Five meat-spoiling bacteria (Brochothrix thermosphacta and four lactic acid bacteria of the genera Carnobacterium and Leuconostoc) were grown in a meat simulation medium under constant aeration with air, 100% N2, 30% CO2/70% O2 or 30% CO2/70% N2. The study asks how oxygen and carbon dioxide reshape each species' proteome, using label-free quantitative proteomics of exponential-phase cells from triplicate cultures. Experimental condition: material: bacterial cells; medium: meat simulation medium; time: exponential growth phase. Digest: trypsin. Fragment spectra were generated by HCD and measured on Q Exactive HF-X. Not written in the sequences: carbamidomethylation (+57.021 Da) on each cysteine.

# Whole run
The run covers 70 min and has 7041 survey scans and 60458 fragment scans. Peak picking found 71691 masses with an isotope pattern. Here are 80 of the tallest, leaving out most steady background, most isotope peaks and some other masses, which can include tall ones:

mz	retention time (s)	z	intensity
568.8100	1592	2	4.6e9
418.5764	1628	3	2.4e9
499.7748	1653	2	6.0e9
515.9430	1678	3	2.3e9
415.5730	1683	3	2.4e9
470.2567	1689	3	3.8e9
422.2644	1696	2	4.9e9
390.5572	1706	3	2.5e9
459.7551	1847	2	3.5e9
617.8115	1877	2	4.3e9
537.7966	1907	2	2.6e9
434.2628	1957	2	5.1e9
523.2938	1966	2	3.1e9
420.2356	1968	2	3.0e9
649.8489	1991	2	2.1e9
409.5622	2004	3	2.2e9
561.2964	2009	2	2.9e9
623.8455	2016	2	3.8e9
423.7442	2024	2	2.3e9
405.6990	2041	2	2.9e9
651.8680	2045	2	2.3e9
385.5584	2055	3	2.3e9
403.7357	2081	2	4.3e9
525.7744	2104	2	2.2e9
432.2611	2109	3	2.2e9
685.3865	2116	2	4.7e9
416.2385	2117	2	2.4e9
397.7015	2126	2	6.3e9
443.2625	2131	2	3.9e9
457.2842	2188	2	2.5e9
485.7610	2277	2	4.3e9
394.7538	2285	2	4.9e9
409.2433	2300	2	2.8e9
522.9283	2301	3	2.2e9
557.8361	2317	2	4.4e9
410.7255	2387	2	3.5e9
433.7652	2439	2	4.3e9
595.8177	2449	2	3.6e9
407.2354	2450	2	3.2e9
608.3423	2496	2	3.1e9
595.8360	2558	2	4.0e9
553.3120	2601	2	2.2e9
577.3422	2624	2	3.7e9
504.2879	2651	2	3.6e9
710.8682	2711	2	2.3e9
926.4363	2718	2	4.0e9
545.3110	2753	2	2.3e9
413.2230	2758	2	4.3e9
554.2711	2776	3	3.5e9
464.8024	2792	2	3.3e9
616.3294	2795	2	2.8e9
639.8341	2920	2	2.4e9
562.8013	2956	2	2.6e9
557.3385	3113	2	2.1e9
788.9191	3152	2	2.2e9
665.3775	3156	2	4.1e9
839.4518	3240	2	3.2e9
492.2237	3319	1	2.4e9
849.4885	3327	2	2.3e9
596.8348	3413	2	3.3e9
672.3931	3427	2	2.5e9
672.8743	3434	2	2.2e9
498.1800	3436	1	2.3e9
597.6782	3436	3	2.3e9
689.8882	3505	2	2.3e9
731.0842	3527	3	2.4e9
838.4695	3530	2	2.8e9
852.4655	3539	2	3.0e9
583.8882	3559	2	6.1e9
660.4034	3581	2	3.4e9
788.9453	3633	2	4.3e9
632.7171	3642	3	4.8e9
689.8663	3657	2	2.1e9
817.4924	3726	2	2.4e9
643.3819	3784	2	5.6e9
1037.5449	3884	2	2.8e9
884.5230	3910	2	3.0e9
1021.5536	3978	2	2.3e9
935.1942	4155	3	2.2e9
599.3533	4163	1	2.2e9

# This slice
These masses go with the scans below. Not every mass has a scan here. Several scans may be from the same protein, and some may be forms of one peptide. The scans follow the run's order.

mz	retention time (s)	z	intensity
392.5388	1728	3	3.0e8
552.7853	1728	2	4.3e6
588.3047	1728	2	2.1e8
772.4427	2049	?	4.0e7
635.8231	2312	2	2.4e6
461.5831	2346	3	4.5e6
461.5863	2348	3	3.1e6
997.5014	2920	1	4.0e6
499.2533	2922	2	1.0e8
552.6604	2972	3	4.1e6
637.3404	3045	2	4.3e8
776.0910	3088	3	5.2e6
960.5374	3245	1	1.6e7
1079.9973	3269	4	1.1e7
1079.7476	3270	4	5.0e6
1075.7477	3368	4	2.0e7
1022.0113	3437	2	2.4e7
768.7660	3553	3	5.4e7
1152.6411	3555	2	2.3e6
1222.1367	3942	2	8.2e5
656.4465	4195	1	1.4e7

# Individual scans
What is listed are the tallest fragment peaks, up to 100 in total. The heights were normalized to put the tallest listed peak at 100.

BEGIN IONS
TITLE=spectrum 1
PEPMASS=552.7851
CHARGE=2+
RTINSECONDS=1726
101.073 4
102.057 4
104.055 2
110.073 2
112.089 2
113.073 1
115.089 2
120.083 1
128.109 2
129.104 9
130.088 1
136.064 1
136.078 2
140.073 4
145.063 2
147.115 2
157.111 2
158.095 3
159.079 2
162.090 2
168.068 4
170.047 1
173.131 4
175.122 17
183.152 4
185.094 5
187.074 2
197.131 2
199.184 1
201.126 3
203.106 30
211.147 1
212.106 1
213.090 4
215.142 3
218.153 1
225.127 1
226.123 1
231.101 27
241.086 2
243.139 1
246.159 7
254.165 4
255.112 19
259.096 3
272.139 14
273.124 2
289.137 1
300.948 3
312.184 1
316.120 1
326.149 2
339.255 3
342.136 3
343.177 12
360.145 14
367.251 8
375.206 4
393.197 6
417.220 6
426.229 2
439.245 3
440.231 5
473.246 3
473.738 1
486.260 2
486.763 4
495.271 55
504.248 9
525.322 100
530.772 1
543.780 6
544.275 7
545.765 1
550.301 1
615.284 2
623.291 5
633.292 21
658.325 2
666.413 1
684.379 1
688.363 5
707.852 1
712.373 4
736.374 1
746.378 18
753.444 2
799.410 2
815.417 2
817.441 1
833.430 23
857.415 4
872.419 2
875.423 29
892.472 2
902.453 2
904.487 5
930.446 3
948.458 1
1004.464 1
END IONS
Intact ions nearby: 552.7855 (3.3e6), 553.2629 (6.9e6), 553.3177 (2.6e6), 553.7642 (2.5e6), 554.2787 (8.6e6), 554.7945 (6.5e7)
Proposed sequence: DRPITESMR
Chance of being right: 99%
Protein: CTP synthase (pyrG, A0A1D2JY35)
Interpreted peaks: y8++ (495.271), y7+ (833.430), b2-NH3+ (255.112), y1+ (175.122), b2+ (272.139), int(RPI) (367.251), p-NH3++ (544.275), y3+ (393.197), p-H2O++ (543.780), y7++ (417.220), y5+ (623.291), imm(E) (102.057), b6+ (712.373), b8+ (930.446), y1-NH3+ (158.095), a8+ (902.453), imm(R-NH3) (112.089), b7+ (799.410), y1-H2O+ (157.111), imm(M) (104.055), y7-H2O+ (815.417), y8-H2O++ (486.260), y6+ (736.374), y2-NH3+ (289.137), a6+ (684.379)

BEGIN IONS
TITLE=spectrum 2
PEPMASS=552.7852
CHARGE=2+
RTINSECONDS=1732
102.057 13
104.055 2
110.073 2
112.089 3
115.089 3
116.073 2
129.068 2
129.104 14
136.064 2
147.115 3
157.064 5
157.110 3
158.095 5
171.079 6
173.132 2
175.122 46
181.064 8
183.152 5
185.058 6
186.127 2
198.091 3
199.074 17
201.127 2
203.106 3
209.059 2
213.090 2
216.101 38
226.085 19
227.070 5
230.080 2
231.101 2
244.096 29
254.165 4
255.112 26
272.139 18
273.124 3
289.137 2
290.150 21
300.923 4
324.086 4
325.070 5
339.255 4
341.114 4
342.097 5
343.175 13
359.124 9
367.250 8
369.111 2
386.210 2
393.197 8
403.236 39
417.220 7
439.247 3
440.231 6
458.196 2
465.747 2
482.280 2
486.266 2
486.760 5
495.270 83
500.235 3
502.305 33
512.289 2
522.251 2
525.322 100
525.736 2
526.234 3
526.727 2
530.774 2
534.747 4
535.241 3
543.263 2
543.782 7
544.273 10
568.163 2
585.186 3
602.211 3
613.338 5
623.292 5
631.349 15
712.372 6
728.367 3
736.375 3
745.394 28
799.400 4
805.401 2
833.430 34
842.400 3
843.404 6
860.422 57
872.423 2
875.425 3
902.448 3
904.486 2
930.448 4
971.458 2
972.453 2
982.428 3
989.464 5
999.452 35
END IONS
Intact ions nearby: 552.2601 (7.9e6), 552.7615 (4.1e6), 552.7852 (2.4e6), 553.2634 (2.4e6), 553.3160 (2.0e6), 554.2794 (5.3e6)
The same precursor as scan 1 and at about the same time. The peaks in common include that scan's b8+, y1+, y3+, y5+, y6+, y7+, y7++ and y8++.
Proposed sequence: DRPITESMR
Chance of being right: 99%
Protein: CTP synthase (pyrG, A0A1D2JY35)
Interpreted peaks: y8++ (495.270), y1+ (175.122), y7+ (833.430), b2-NH3+ (255.112), b2+ (272.139), imm(E) (102.057), p-NH3++ (544.273), y3+ (393.197), int(RPI) (367.250), y7++ (417.220), p-H2O++ (543.782), b6+ (712.372), y5+ (623.292), y1-NH3+ (158.095), y8-NH3++ (486.760), b8+ (930.448), b7+ (799.400), a8+ (902.448), imm(R-NH3) (112.089), y1-H2O+ (157.110), y6+ (736.375), imm(M) (104.055), y8-H2O++ (486.266), b4+ (482.280), y2-NH3+ (289.137)

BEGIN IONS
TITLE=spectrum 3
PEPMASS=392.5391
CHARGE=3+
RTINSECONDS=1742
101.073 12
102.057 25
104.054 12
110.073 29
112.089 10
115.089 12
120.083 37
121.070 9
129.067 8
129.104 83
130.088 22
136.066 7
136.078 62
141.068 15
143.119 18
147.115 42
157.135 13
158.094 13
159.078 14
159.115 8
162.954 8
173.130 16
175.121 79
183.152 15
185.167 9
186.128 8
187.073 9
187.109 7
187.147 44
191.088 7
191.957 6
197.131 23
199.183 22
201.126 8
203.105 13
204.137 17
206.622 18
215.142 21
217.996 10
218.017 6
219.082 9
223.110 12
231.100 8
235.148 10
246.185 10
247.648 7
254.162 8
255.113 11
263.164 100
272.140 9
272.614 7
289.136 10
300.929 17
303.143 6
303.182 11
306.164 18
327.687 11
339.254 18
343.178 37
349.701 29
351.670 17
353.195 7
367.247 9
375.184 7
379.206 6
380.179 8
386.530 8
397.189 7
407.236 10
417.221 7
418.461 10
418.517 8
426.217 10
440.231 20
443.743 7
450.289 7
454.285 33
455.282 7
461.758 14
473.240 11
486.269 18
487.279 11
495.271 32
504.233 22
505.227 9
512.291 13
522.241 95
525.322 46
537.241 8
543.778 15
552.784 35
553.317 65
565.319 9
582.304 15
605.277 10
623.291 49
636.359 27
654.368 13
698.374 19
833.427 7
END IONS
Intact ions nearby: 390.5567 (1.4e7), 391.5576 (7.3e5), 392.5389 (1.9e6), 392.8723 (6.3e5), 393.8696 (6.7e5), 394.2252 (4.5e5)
Compared with scan 2, this peptide measures about 71.04 Da heavier. The two peak together, so the shorter may have broken off the longer in the ion source. The peaks in common include scan 2's y1+, y5+, y7+, y7++ and y8++. Moved by the same mass: scan 2's b2+ to 343.178 (b3+ here), b4+ to 553.317 (b5+ here).
Proposed sequence: ADRPITESMR
Chance of being right: 99%
Protein: CTP synthase (pyrG, A0A1D2JY35)
Interpreted peaks: y4+ (522.241), y1+ (175.121), b5+ (553.317), y5+ (623.291), a5+ (525.322), b3+ (343.178), y9++ (552.784), y8++ (495.271), b6-H2O+ (636.359), imm(E) (102.057), y4-H2O+ (504.233), b4+ (440.231), y2+ (306.164), y8-H2O++ (486.269), y9-H2O++ (543.778), a2+ (159.078), b6+ (654.368), y1-NH3+ (158.094), imm(M) (104.054), b6++ (327.687), y5-H2O+ (605.277), imm(R-NH3) (112.089), y2-NH3+ (289.136), b2+ (187.073), p-H2O+++ (386.530), y3-H2O+ (375.184), y7+ (833.427), y7++ (417.221), y5-H2O++ (303.143)

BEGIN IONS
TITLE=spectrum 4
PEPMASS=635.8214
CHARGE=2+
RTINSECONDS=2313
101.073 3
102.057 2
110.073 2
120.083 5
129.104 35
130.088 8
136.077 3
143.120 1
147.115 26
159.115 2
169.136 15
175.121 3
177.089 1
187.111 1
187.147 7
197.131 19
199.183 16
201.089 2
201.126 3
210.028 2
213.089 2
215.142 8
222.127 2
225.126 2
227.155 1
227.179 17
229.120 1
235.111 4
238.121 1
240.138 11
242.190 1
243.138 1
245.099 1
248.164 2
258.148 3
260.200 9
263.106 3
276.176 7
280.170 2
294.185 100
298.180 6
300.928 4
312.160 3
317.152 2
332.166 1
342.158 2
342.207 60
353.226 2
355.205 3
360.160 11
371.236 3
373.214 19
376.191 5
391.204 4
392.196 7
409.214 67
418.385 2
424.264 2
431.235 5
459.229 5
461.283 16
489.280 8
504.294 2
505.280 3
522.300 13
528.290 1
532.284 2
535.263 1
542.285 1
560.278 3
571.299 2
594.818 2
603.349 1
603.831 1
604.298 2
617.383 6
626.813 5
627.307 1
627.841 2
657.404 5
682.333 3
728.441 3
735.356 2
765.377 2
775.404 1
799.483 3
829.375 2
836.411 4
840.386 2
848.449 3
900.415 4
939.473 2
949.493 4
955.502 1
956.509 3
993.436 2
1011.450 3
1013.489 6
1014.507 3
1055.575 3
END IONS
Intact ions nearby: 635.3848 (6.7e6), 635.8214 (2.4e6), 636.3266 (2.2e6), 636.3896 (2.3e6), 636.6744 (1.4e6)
Proposed sequence: EKLAM(+15.99)FCDIK
Chance of being right: 90%
Protein: CTP synthase (pyrG, A0A1D2JY35)
Interpreted peaks: y1-H2O+ (129.104), y1+ (147.115), b2-H2O+ (240.138), y2+ (260.200), y1-NH3+ (130.088), y8+ (1013.489), imm(F) (120.083), p-H2O++ (626.813), y8-CH4SO+ (949.493), y7-CH4SO+ (836.411), y7+ (900.415), b3+ (371.236), y5+ (682.333), b8+ (1011.450), b2+ (258.148), y9++ (571.299), y6+ (829.375), b8-H2O+ (993.436), b3-H2O+ (353.226), y6-CH4SO+ (765.377), b4-H2O+ (424.264), a1+ (102.057), p-NH3++ (627.307), y4+ (535.263), y2-H2O+ (242.190)

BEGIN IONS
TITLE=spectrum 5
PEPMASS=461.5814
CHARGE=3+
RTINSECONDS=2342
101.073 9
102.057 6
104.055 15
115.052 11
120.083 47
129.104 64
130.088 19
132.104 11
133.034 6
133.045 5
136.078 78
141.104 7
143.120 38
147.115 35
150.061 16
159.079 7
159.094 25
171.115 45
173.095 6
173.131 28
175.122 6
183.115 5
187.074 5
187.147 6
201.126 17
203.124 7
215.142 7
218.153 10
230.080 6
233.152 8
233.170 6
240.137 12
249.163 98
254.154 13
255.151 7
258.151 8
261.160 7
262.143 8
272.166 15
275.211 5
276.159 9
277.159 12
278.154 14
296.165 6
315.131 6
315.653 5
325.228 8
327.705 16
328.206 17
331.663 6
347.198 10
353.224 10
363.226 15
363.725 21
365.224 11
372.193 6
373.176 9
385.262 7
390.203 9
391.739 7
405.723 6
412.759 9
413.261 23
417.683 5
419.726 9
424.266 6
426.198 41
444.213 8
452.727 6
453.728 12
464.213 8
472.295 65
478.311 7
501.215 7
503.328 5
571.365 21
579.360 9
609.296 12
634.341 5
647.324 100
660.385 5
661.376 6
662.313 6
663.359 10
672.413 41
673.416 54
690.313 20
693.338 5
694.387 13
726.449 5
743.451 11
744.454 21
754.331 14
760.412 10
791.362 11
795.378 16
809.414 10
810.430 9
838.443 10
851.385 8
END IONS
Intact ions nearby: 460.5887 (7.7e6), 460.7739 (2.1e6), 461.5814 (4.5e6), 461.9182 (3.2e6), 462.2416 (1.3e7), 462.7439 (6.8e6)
Proposed sequence: EKLAMFCDIKK
Chance of being right: 90%
Protein: CTP synthase (pyrG, A0A1D2JY35)
Interpreted peaks: y1-H2O+ (129.104), imm(F) (120.083), y1+ (147.115), y1-NH3+ (130.088), imm(M) (104.055), b5-H2O++ (278.154), b2-H2O+ (240.137), y5+ (663.359), b3-H2O+ (353.224), y6+ (810.430), b2+ (258.151), b4-H2O+ (424.266), a1+ (102.057), y6++ (405.723), y2+ (275.211), imm(C(cam)) (133.045), y4+ (503.328)
Apparently also in the isolation window: GGDDTLFAK [z=2] - b2+ (115.052), y2+ (218.153), b3+ (230.080), y3+ (365.224), y4+ (478.311), y5+ (579.360), y6+ (694.387), y7+ (809.414)

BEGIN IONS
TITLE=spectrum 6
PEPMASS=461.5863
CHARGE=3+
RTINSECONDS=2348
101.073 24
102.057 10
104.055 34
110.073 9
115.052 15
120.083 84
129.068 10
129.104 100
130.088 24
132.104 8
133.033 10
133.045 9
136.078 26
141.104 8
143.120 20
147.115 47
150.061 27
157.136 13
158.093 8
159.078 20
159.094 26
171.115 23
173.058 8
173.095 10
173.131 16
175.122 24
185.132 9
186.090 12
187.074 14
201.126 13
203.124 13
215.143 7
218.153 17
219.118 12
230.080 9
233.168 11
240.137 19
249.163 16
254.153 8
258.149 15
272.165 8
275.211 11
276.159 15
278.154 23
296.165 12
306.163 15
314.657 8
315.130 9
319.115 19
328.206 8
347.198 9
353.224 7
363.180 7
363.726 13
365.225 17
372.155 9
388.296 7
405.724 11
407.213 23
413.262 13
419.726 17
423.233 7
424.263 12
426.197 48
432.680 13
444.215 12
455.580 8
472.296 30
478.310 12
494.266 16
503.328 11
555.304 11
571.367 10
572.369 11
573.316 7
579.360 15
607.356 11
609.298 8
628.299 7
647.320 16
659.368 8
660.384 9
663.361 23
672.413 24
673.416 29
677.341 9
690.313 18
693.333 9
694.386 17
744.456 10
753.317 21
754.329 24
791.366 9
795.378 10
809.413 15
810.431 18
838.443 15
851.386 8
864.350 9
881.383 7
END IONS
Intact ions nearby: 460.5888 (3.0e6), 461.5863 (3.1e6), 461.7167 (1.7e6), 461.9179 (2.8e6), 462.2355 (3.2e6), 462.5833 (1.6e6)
The same precursor as scan 5 and at about the same time. Shared peaks include scan 5's b2+, y1+, y2+, y4+, y5+, y6+ and y6++.
Proposed sequence: EKLAMFCDIKK
Chance of being right: 99%
Protein: CTP synthase (pyrG, A0A1D2JY35)
Interpreted peaks: y1-H2O+ (129.104), imm(F) (120.083), y1+ (147.115), imm(M) (104.055), y1-NH3+ (130.088), b5-H2O++ (278.154), y5+ (663.361), b2-H2O+ (240.137), y6+ (810.431), b2+ (258.149), b4-H2O+ (424.263), y2+ (275.211), b5-H2O+ (555.304), y6++ (405.724), y4+ (503.328), a1+ (102.057), imm(C(cam)) (133.045), p-H2O+++ (455.580), b5+ (573.316), b3-H2O+ (353.224), y3+ (388.296)
Apparently also in the isolation window: GGDDTLFAK [z=2] - b2+ (115.052), y2+ (218.153), b3+ (230.080), y3+ (365.225), y4+ (478.310), y5+ (579.360), y6+ (694.386), y7+ (809.413)

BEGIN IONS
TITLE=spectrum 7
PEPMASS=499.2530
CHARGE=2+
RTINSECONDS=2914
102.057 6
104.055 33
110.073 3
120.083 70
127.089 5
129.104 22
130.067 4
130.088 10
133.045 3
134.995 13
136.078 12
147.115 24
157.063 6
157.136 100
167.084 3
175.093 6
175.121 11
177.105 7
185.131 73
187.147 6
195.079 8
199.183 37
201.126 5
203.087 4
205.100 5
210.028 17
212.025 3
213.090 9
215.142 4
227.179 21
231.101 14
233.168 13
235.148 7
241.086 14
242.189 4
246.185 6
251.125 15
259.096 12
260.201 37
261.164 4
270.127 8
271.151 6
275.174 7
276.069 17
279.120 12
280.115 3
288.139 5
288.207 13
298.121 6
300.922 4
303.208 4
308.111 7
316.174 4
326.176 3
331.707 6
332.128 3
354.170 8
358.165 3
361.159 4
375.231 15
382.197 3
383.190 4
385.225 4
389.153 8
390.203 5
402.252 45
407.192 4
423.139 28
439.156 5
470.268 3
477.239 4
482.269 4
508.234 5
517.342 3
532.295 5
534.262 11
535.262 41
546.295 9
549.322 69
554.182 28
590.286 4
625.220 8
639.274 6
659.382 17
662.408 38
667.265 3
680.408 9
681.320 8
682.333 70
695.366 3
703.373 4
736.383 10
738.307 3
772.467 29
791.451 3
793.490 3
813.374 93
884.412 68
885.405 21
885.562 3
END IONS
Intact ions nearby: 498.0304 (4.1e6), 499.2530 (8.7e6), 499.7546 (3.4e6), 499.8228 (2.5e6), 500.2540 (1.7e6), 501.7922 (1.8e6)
Against scan 4, this peptide measures about 273.14 Da lighter. Recurring here: scan 4's y1+, y2+, y4+ and y5+. Moved by the same mass: scan 4's b8+ to 738.307 (b6+ here).
Proposed sequence: LAMFCDIK
Chance of being right: 99%
Protein: CTP synthase (pyrG, A0A1D2JY35)
Interpreted peaks: a2+ (157.136), y6+ (813.374), b2+ (185.131), y5+ (682.333), imm(F) (120.083), y7+ (884.412), y4+ (535.262), y2+ (260.201), imm(M) (104.055), int(MFCD) (554.182), int(FCD) (423.139), y1+ (147.115), y1-H2O+ (129.104), int(CD) (276.069), y3+ (375.231), int(MF-CO) (251.125), int(MF) (279.120), y1-NH3+ (130.088), int(CDI) (389.153), int(FC) (308.111), int(AM-CO) (175.093), int(MFC) (439.156), y6++ (407.192), y2-H2O+ (242.189), int(AM) (203.087), b3+ (316.174), imm(C(cam)) (133.045), int(FC-CO) (280.115), b6+ (738.307)
Apparently also in the isolation window: ILIIDQVGK [z=2] - b2+ (227.179), y3+ (303.208), y5+ (546.295), y6+ (659.382), y7+ (772.467)

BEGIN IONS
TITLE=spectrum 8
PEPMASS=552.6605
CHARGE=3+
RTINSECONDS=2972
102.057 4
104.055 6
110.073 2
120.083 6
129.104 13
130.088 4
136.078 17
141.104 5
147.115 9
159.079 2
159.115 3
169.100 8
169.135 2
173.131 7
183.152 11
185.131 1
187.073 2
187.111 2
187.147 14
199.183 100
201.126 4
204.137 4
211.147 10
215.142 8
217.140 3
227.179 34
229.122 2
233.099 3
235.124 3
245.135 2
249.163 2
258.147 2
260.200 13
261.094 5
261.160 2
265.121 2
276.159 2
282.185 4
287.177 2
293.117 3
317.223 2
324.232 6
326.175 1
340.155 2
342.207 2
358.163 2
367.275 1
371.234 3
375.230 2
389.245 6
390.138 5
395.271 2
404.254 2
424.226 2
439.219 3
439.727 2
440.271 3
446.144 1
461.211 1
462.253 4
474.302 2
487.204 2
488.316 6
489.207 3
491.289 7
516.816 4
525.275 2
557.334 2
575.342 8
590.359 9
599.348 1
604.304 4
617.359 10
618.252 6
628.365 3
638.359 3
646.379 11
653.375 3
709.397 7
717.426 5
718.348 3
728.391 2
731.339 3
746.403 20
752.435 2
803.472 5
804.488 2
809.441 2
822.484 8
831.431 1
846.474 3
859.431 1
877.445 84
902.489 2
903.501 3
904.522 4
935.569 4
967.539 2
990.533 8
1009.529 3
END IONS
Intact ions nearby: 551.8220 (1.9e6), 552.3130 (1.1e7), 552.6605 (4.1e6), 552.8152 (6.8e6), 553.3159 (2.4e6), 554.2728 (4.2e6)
Proposed sequence: TKYIFVTGGVVSSIGK
Chance of being right: 98%
Protein: CTP synthase (pyrG, A0A1D2JY35)
Interpreted peaks: imm(Y) (136.078), y1-H2O+ (129.104), y6+ (590.359), y1+ (147.115), y5+ (491.289), imm(F) (120.083), y9+ (803.472), y10+ (904.522), y1-NH3+ (130.088), y2+ (204.137), b5+ (653.375), y3++ (159.115), y2-NH3+ (187.111), y4+ (404.254), b9+ (967.539), y3+ (317.223)

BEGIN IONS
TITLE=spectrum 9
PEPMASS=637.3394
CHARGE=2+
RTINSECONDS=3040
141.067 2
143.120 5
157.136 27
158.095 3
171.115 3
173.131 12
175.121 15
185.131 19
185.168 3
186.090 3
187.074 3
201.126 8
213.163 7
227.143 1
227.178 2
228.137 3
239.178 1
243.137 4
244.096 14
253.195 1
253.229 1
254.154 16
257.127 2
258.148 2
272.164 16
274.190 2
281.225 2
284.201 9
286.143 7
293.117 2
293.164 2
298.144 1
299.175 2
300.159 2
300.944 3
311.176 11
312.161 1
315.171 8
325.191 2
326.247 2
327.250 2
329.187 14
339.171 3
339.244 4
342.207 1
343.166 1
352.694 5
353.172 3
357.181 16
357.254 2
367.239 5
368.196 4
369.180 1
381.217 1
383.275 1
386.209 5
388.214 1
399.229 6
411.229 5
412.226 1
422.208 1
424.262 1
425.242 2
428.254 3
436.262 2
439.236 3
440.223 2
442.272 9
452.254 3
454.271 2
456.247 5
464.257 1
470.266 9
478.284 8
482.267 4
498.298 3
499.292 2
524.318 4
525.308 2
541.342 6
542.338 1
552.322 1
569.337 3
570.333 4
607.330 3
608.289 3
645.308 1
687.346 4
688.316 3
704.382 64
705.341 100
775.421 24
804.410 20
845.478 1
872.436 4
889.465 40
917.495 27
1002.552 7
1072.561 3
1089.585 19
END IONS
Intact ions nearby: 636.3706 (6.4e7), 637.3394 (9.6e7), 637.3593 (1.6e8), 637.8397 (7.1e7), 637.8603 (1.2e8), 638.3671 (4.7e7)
Proposed sequence: ADGILVPGGFGDR
Chance of being right: 99%
Protein: CTP synthase (pyrG, A0A1D2JY35)
Interpreted peaks: y7+ (705.341), y9+ (917.495), y8+ (804.410), int(VPG) (254.154), b4+ (357.181), y1+ (175.121), a4+ (329.187), b3+ (244.096), int(VPGG) (311.176), b5+ (470.266), int(GIL) (284.201), a5+ (442.272), int(DGI) (286.143), int(DGIL) (399.229), a6+ (541.342), int(LVPG) (367.239), y7++ (353.172), b2+ (187.074), y6+ (608.289), b4-H2O+ (339.171), b6+ (569.337), b5-H2O+ (452.254), y1-NH3+ (158.095), y7-NH3+ (688.316), int(ILV) (326.247)
Apparently also in the isolation window: ALSLNAPEGFVR [z=2] - b2+ (185.131), b3+ (272.164), y2+ (274.190), y4+ (478.284), b5+ (499.292), b6+ (570.333), y5+ (607.330), y6+ (704.382), y7+ (775.421), y8+ (889.465), y9+ (1002.552), y10+ (1089.585)

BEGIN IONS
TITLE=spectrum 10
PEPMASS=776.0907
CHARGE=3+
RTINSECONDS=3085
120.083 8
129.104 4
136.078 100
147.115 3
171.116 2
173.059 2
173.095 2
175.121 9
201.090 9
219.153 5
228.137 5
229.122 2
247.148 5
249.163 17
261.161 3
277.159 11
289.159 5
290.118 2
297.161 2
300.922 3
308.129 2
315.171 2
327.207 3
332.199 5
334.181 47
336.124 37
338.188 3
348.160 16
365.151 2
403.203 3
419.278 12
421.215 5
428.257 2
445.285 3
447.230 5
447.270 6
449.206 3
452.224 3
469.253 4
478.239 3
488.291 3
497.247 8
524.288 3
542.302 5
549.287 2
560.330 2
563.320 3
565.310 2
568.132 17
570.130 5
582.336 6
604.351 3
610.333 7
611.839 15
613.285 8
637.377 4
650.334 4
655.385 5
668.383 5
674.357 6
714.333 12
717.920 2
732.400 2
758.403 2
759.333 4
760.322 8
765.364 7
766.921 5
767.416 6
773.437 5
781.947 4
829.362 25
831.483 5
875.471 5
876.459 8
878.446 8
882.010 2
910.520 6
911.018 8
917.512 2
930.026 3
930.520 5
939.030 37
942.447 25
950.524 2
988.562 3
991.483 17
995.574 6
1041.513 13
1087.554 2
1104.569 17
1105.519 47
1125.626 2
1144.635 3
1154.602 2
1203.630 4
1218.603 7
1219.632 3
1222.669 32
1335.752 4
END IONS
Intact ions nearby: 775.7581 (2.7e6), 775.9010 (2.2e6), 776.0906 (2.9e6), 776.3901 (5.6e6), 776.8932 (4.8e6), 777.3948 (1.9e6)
Proposed sequence: GDYLGGTVQVIPHITNEIKDR selected as M+1
Chance of being right: 99%
Protein: CTP synthase (pyrG, A0A1D2JY35)
Interpreted peaks: imm(Y) (136.078), int(YLG) (334.181), y17++ (939.030), b3+ (336.124), y10+ (1222.669), y10++ (611.839), y1+ (175.121), y16++ M+1 (911.018), y18++ (995.574), b15-H2O++ (767.416), y16++ (910.520), y17-NH3++ (930.520), y7+ (875.471), y13-NH3++ (773.437), y11++ (668.383), a4+ (421.215), y14++ (831.483), int(LGG) (228.137), y13++ (781.947), y11+ (1335.752), y9++ (563.320), y17-H2O++ (930.026), y8+ (988.562), int(VQV) (327.207), b4+ (449.206), y15++ (882.010), a3+ (308.129), int(GGTV) (315.171), y12++ (717.920), int(TVQV) (428.257), y9+ (1125.626), b2+ (173.059)

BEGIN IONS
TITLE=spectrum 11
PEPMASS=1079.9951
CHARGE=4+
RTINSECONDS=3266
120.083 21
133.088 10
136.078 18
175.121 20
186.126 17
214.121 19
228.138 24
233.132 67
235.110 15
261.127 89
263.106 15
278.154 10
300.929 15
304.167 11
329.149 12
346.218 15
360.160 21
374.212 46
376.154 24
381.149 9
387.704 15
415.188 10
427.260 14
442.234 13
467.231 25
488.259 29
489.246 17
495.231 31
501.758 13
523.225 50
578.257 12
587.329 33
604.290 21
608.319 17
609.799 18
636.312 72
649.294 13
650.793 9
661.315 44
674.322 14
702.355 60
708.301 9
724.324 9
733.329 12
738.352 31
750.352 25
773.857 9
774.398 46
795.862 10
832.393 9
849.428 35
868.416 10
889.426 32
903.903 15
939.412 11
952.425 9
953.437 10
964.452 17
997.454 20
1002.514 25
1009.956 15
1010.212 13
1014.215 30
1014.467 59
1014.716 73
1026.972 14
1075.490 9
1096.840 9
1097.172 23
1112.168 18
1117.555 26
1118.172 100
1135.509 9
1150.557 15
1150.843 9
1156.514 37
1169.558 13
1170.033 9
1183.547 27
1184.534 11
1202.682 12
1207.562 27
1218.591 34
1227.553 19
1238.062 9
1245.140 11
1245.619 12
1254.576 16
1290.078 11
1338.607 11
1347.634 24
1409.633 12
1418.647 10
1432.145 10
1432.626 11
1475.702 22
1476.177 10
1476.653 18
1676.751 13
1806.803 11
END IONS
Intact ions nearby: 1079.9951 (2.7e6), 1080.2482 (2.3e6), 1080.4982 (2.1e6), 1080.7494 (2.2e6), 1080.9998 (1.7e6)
Proposed sequence: FDPYINVDPGTM(+15.99)SPYQHGEVFVTDDGAETDLDLGHYER selected as M+1
Chance of being right: 75%
Other contenders: FDPYINVDPGTM(+15.99)SPYQ(+0.98)HGEVFVTDDGAETDLDLGHYER (confidence 10%)
The 1 Da shift has two readings: isotope or deamidation.
Protein: CTP synthase (pyrG, A0A1D2JY35)
Interpreted peaks (top candidate): y30+++ (1118.172), int(PY) (261.127), y36++++ M+2 (1014.716), b5+ (636.312), int(PY-CO) (233.132), int(PYINVD) (702.355), y36++++ M+1 (1014.467), b4+ (523.225), int(PYI) (374.212), y6+ (774.398), y5+ (661.315), y31+++ (1156.514), b7+ (849.428), y10+ (1218.591), int(PYINV) (587.329), y7+ (889.426), y13++ (738.352), a4+ (495.231), y36++++ (1014.215), int(PYIN) (488.259), y9+ (1117.555), y8+ (1002.514), b6+ (750.352), y3+ (467.231), y11+ (1347.634), int(IN) (228.138), int(DPY) (376.154), y13+ (1475.702), y4+ (604.290), imm(F) (120.083), b3+ (360.160), y1+ (175.121), y33+++ (1227.553), int(NV) (214.121), b27-NH3++ (1476.653), imm(Y) (136.078), y10++ (609.799), int(NV-CO) (186.126), b8+ (964.452), a5+ (608.319), y16++ (903.903), b18-NH3++ (1009.956), y6++ (387.704), b2+ (263.106), int(VFV) (346.218), a2+ (235.110), y11++ (674.322), y18++ (1026.972), y8++ (501.758), y30++ (1676.751), int(INVD) (442.234), b6-NH3+ (733.329), int(NVD) (329.149), y2+ (304.167), y16+ (1806.803), y17++ (953.437), y25++ (1432.145), b27-H2O++ (1476.177), y14++ (795.862), y22++ (1238.062), p-NH3++++ (1075.490), b7-NH3+ (832.393)

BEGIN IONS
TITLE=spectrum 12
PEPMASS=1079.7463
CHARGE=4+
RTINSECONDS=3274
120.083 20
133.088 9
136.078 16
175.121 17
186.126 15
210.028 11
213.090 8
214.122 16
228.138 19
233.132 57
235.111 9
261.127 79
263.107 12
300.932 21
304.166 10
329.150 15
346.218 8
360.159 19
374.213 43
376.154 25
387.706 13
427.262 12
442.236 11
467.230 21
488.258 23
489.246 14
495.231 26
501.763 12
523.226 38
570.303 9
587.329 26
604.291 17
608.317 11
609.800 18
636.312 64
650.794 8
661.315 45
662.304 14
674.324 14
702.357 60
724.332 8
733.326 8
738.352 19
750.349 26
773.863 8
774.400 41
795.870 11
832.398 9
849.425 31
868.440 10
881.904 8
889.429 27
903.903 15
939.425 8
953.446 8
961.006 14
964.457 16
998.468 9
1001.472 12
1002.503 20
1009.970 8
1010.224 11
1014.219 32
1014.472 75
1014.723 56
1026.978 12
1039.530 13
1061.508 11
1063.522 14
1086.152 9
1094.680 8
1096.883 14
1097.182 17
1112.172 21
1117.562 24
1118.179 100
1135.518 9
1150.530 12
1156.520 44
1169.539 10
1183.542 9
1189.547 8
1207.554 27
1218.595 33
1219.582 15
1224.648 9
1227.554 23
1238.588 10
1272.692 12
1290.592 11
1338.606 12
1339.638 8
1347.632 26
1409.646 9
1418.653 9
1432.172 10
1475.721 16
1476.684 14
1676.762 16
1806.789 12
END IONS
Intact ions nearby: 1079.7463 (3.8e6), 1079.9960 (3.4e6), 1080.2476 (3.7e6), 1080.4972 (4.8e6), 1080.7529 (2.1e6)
Proposed sequence: FDPYINVDPGTM(+15.99)SPYQHGEVFVTDDGAETDLDLGHYER
Chance of being right: 99%
Protein: CTP synthase (pyrG, A0A1D2JY35)
Interpreted peaks: y30+++ (1118.179), int(PY) (261.127), y36++++ M+1 (1014.472), b5+ (636.312), int(PYINVD) (702.357), int(PY-CO) (233.132), y36++++ M+2 (1014.723), y5+ (661.315), y31+++ (1156.520), int(PYI) (374.213), y6+ (774.400), b4+ (523.226), y10+ (1218.595), y36++++ (1014.219), b7+ (849.425), y7+ (889.429), b6+ (750.349), y11+ (1347.632), a4+ (495.231), int(PYINV) (587.329), int(DPY) (376.154), int(PYIN) (488.258), y33+++ (1227.554), y3+ (467.230), y8+ (1002.503), imm(F) (120.083), int(IN) (228.138), y13++ (738.352), b3+ (360.159), y10++ (609.800), y1+ (175.121), y4+ (604.291), b8+ (964.457), imm(Y) (136.078), int(NV) (214.122), y30++ (1676.762), b11+ (1219.582), y16++ (903.903), int(NV-CO) (186.126), int(NVD) (329.150), y11++ (674.324), y6++ (387.706), b2+ (263.107), y18++ (1026.978), y8++ (501.763), y16+ (1806.789), int(INVD) (442.236), a5+ (608.317), b9+ (1061.508), y14++ (795.870), y21++ (1169.539), y25++ (1432.172), y2+ (304.166), a2+ (235.111), b7-NH3+ (832.398), y12+ (1418.653), b6-NH3+ (733.326), y32+++ (1189.547), int(DP) (213.090), y17++ (953.446), int(VFV) (346.218)

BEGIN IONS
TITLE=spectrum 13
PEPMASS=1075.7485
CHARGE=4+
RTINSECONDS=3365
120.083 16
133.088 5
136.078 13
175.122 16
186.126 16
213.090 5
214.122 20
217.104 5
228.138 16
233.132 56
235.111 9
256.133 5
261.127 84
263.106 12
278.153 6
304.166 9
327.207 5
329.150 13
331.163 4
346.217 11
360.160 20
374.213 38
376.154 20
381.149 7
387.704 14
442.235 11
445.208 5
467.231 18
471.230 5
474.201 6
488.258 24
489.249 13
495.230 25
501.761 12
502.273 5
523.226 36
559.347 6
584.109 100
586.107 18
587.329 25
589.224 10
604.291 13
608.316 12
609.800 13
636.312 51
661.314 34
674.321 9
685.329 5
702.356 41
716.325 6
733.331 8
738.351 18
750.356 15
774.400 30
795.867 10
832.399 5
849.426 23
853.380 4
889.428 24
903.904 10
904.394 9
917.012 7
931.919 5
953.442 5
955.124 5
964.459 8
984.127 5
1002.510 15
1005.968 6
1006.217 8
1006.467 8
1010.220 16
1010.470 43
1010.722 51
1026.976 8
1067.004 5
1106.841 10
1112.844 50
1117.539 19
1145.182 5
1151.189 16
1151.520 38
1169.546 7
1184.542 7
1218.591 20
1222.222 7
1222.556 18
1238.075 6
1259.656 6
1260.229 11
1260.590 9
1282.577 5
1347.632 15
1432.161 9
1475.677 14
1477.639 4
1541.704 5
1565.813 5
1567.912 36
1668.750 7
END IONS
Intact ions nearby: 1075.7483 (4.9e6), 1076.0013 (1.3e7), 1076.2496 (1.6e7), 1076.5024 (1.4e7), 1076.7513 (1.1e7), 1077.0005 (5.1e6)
Against scan 12, the neutral mass is about 15.99 Da lighter. Recurring here: that scan's y11++, y13++, y14++, y16++, y17++, y18++, y21++ and y25++. Moved by the same mass, divided by the ion's charge: that scan's y30++ to 1668.750, y30+++ to 1112.844, y31+++ to 1151.189, y33+++ to 1222.222, y36++++ to 1010.220.
Proposed sequence: FDPYINVDPGTMSPYQHGEVFVTDDGAETDLDLGHYER
Chance of being right: 99%
Protein: CTP synthase (pyrG, A0A1D2JY35)
Interpreted peaks: int(PY) (261.127), int(PY-CO) (233.132), b5+ (636.312), y30+++ (1112.844), b18++ (1010.470), int(PYINVD) (702.356), y31+++ M+1 (1151.520), int(PYI) (374.213), b4+ (523.226), y5+ (661.314), y6+ (774.400), int(PYINV) (587.329), a4+ (495.230), int(PYIN) (488.258), y7+ (889.428), b7+ (849.426), int(DPY) (376.154), y10+ (1218.591), b3+ (360.160), int(NV) (214.122), y9+ (1117.539), y3+ (467.231), y13++ (738.351), y33+++ M+1 (1222.556), y36++++ (1010.220), int(NV-CO) (186.126), int(IN) (228.138), imm(F) (120.083), y1+ (175.122), y31+++ (1151.189), y11+ (1347.632), y8+ (1002.510), b6+ (750.356), y6++ (387.704), int(NVD) (329.150), y4+ (604.291), imm(Y) (136.078), y10++ (609.800), y8++ (501.761), b2+ (263.106), a5+ (608.316), int(VFV) (346.217), int(INVD) (442.235), y16++ (903.904), y14++ (795.867), y2+ (304.166), a2+ (235.111), y25++ (1432.161), y11++ (674.321), y18++ (1026.976), b6-NH3+ (733.331), b8+ (964.459), y30++ (1668.750), y33+++ (1222.222), y21++ (1169.546), y22++ (1238.075), int(PGT) (256.133), y17++ (953.442), int(DP) (213.090), int(INV) (327.207), b7-NH3+ (832.399), b28++ (1541.704), y26+++ (984.127), y15++ (853.380), y5++ (331.163)

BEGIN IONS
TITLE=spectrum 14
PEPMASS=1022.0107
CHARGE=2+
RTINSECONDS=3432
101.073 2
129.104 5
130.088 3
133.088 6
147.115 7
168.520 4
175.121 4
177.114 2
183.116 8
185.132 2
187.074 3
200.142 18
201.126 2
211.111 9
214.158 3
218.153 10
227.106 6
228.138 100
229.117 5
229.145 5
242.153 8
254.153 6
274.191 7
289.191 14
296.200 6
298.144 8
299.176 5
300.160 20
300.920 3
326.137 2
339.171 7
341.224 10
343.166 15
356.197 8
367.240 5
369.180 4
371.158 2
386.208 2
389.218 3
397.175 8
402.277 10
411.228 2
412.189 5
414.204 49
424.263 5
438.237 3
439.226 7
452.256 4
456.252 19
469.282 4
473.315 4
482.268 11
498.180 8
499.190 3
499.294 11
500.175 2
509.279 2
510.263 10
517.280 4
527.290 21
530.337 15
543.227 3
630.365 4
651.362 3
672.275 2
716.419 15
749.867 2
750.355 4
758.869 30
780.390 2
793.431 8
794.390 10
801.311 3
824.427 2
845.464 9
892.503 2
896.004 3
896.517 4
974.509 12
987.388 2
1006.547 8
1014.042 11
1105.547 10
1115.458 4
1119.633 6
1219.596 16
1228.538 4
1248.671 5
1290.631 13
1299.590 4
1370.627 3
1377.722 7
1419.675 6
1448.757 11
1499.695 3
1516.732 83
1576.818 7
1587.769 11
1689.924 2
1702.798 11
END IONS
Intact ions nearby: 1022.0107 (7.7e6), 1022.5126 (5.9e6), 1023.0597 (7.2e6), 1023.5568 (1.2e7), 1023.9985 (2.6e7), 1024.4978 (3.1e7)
Proposed sequence: LNIDAPEANMEEWGALAAK
Chance of being right: 99%
Protein: CTP synthase (pyrG, A0A1D2JY35)
Interpreted peaks: b2+ (228.138), y14+ (1516.732), int(NIDA) (414.204), y14++ (758.869), b5+ (527.290), int(IDA) (300.160), b4+ (456.252), a2+ (200.142), y11+ (1219.596), int(NID) (343.166), y6+ (530.337), y7+ (716.419), y3+ (289.191), y12+ (1290.631), y9+ (974.509), y16+ (1702.798), a5+ (499.294), y15+ (1587.769), y2+ (218.153), b3+ (341.224), y15++ (794.390), y10+ (1105.547), y4+ (402.277), b5-NH3+ (510.263), y8+ (845.464), b2-NH3+ (211.111), int(APE) (298.144), int(GAL) (242.153), y1+ (147.115), b4-NH3+ (439.226), int(PE) (227.106), y13+ (1419.675), int(PEAN) (412.189), y1-H2O+ (129.104), y5+ (473.315), int(APEA) (369.180), y14-NH3++ (750.355), int(DA) (187.074), int(PEANM) (543.227), y14-NH3+ (1499.695), y1-NH3+ (130.088), b4-H2O+ (438.237), int(PEANME) (672.275), int(AL) (185.132), b5-H2O+ (509.279), y14-H2O++ (749.867), y2-NH3+ (201.126), b8+ (824.427)

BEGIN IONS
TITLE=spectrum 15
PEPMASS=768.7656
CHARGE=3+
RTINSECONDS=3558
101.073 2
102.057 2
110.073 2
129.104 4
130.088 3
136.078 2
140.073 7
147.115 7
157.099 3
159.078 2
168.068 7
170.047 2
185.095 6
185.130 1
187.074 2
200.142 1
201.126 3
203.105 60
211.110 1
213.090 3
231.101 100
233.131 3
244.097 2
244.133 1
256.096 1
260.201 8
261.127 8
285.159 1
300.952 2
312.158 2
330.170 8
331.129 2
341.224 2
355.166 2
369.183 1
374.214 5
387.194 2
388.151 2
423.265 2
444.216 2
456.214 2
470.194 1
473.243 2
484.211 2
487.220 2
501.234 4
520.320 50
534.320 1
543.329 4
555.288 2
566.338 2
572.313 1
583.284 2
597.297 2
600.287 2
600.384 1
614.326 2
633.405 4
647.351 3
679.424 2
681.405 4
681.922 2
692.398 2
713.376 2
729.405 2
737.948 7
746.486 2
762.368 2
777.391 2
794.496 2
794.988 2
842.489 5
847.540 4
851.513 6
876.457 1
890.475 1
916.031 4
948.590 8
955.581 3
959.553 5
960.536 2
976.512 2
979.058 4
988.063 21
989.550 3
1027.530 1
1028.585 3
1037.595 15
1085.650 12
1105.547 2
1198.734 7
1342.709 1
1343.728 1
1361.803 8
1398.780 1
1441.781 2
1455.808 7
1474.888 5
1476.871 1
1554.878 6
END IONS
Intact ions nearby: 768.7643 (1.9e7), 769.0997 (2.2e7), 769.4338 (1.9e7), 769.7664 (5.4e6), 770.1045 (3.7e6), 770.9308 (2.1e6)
Proposed sequence: TEVGSENILYLHTTLIPYIK
Chance of being right: 99%
Protein: CTP synthase (pyrG, A0A1D2JY35)
Interpreted peaks: b2+ (231.101), a2+ (203.105), y4+ (520.320), y17++ (988.063), y18++ (1037.595), y9+ (1085.650), y11+ (1361.803), y8+ (948.590), b3+ (330.170), y2+ (260.201), int(PY) (261.127), y1+ (147.115), y10+ (1198.734), y12++ (737.948), y14++ (851.513), y12+ (1474.888), y16++ (959.553), int(IPY) (374.214), y11++ (681.405), y5+ (633.405), y9++ (543.329), y15++ (916.031), y7+ (847.540), y17-H2O++ (979.058), y1-H2O+ (129.104), b2-H2O+ (213.090), int(PY-CO) (233.131), int(VG) (157.099), y1-NH3+ (130.088), y18-H2O++ (1028.585), imm(H) (110.073), int(GSEN) (388.151), imm(Y) (136.078), y13++ (794.496), imm(E) (102.057), int(NIL) (341.224), b5-H2O+ (456.214), b3-H2O+ (312.158), y3+ (423.265), int(SEN) (331.129), int(SENI) (444.216), b4+ (387.194), y6+ (746.486), int(EN) (244.097), b4-H2O+ (369.183), y9-H2O++ (534.320), int(VGS) (244.133)
Apparently also in the isolation window: VANFETLDPLMMR [z=2] - b3+ (285.159), y5+ (647.351), y8+ (976.512), y9+ (1105.547)

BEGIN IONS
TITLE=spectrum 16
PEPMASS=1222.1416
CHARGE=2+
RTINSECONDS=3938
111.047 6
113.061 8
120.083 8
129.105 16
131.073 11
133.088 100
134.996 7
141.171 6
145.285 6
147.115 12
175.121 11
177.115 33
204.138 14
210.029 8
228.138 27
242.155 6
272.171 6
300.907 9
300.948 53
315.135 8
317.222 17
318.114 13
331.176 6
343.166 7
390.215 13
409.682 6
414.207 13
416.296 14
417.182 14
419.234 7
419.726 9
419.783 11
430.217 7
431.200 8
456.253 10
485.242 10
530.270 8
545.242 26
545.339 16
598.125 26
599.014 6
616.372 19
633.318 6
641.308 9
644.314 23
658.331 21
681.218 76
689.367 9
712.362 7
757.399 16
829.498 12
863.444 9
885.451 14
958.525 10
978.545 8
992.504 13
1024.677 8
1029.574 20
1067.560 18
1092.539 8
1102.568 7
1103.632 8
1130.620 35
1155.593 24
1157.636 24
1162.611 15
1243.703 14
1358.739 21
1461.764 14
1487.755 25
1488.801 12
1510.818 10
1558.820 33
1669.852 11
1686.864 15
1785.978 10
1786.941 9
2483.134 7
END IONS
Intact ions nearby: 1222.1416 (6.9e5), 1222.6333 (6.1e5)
Proposed sequence: INIDW(+15.99)VQAEDITAENVAEVLGK
Chance of being right: 90%
Protein: CTP synthase (pyrG, A0A1D2JY35)
Interpreted peaks: y11+ (1130.620), y15+ (1558.820), b2+ (228.138), int(NIDW(+15.99)) (545.242), b5+ (658.331), y13+ (1358.739), y10+ (1029.574), y6+ (616.372), y3+ (317.222), y5+ (545.339), y1-H2O+ (129.105), b6+ (757.399), y16+ (1686.864), y12+ (1243.703), y2+ (204.138), int(DW(+15.99)V) (417.182), b7+ (885.451), y4+ (416.296), int(AENV) (414.207), y1+ (147.115), y8+ (829.498), y16-NH3+ (1669.852), y9+ (958.525), b4+ (456.253), b5-NH3+ (641.308), int(IDW(+15.99)V) (530.270), int(IDW(+15.99)) (431.200), int(AEN) (315.135), int(W(+15.99)VQ) (430.217), int(NID) (343.166)

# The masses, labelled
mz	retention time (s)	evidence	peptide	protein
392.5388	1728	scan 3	ADRPITESMR	pyrG
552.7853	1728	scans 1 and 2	DRPITESMR	pyrG
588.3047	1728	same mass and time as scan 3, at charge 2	ADRPITESMR	pyrG
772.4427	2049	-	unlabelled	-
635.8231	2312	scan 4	EKLAM(+15.99)FCDIK	pyrG
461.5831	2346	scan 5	EKLAMFCDIKK	pyrG
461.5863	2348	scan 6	EKLAMFCDIKK	pyrG
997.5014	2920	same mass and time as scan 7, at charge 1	LAMFCDIK	pyrG
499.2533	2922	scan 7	LAMFCDIK	pyrG
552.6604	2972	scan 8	TKYIFVTGGVVSSIGK	pyrG
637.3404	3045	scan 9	ADGILVPGGFGDR	pyrG
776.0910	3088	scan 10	GDYLGGTVQVIPHITNEIKDR selected as M+1	pyrG
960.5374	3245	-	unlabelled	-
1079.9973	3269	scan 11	FDPYINVDPGTM(+15.99)SPYQHGEVFVTDDGAETDLDLGHYER selected as M+1 (uncertain)	pyrG
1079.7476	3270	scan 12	FDPYINVDPGTM(+15.99)SPYQHGEVFVTDDGAETDLDLGHYER	pyrG
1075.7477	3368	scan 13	FDPYINVDPGTMSPYQHGEVFVTDDGAETDLDLGHYER	pyrG
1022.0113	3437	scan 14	LNIDAPEANMEEWGALAAK	pyrG
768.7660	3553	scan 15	TEVGSENILYLHTTLIPYIK	pyrG
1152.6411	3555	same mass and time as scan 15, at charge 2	TEVGSENILYLHTTLIPYIK	pyrG
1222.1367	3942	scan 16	INIDW(+15.99)VQAEDITAENVAEVLGK	pyrG
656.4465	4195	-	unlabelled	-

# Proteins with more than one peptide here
- Scans 1, 2, 3, 4, 5, 6, 7, 8, 9, 10, 11, 12, 13, 14, 15 and 16: 12 peptides of CTP synthase (pyrG, A0A1D2JY35). These scans cover residues 2-17, 40-77, 105-125, 163-182, 213-233, 265-283 and 324-358 of its 533 residues.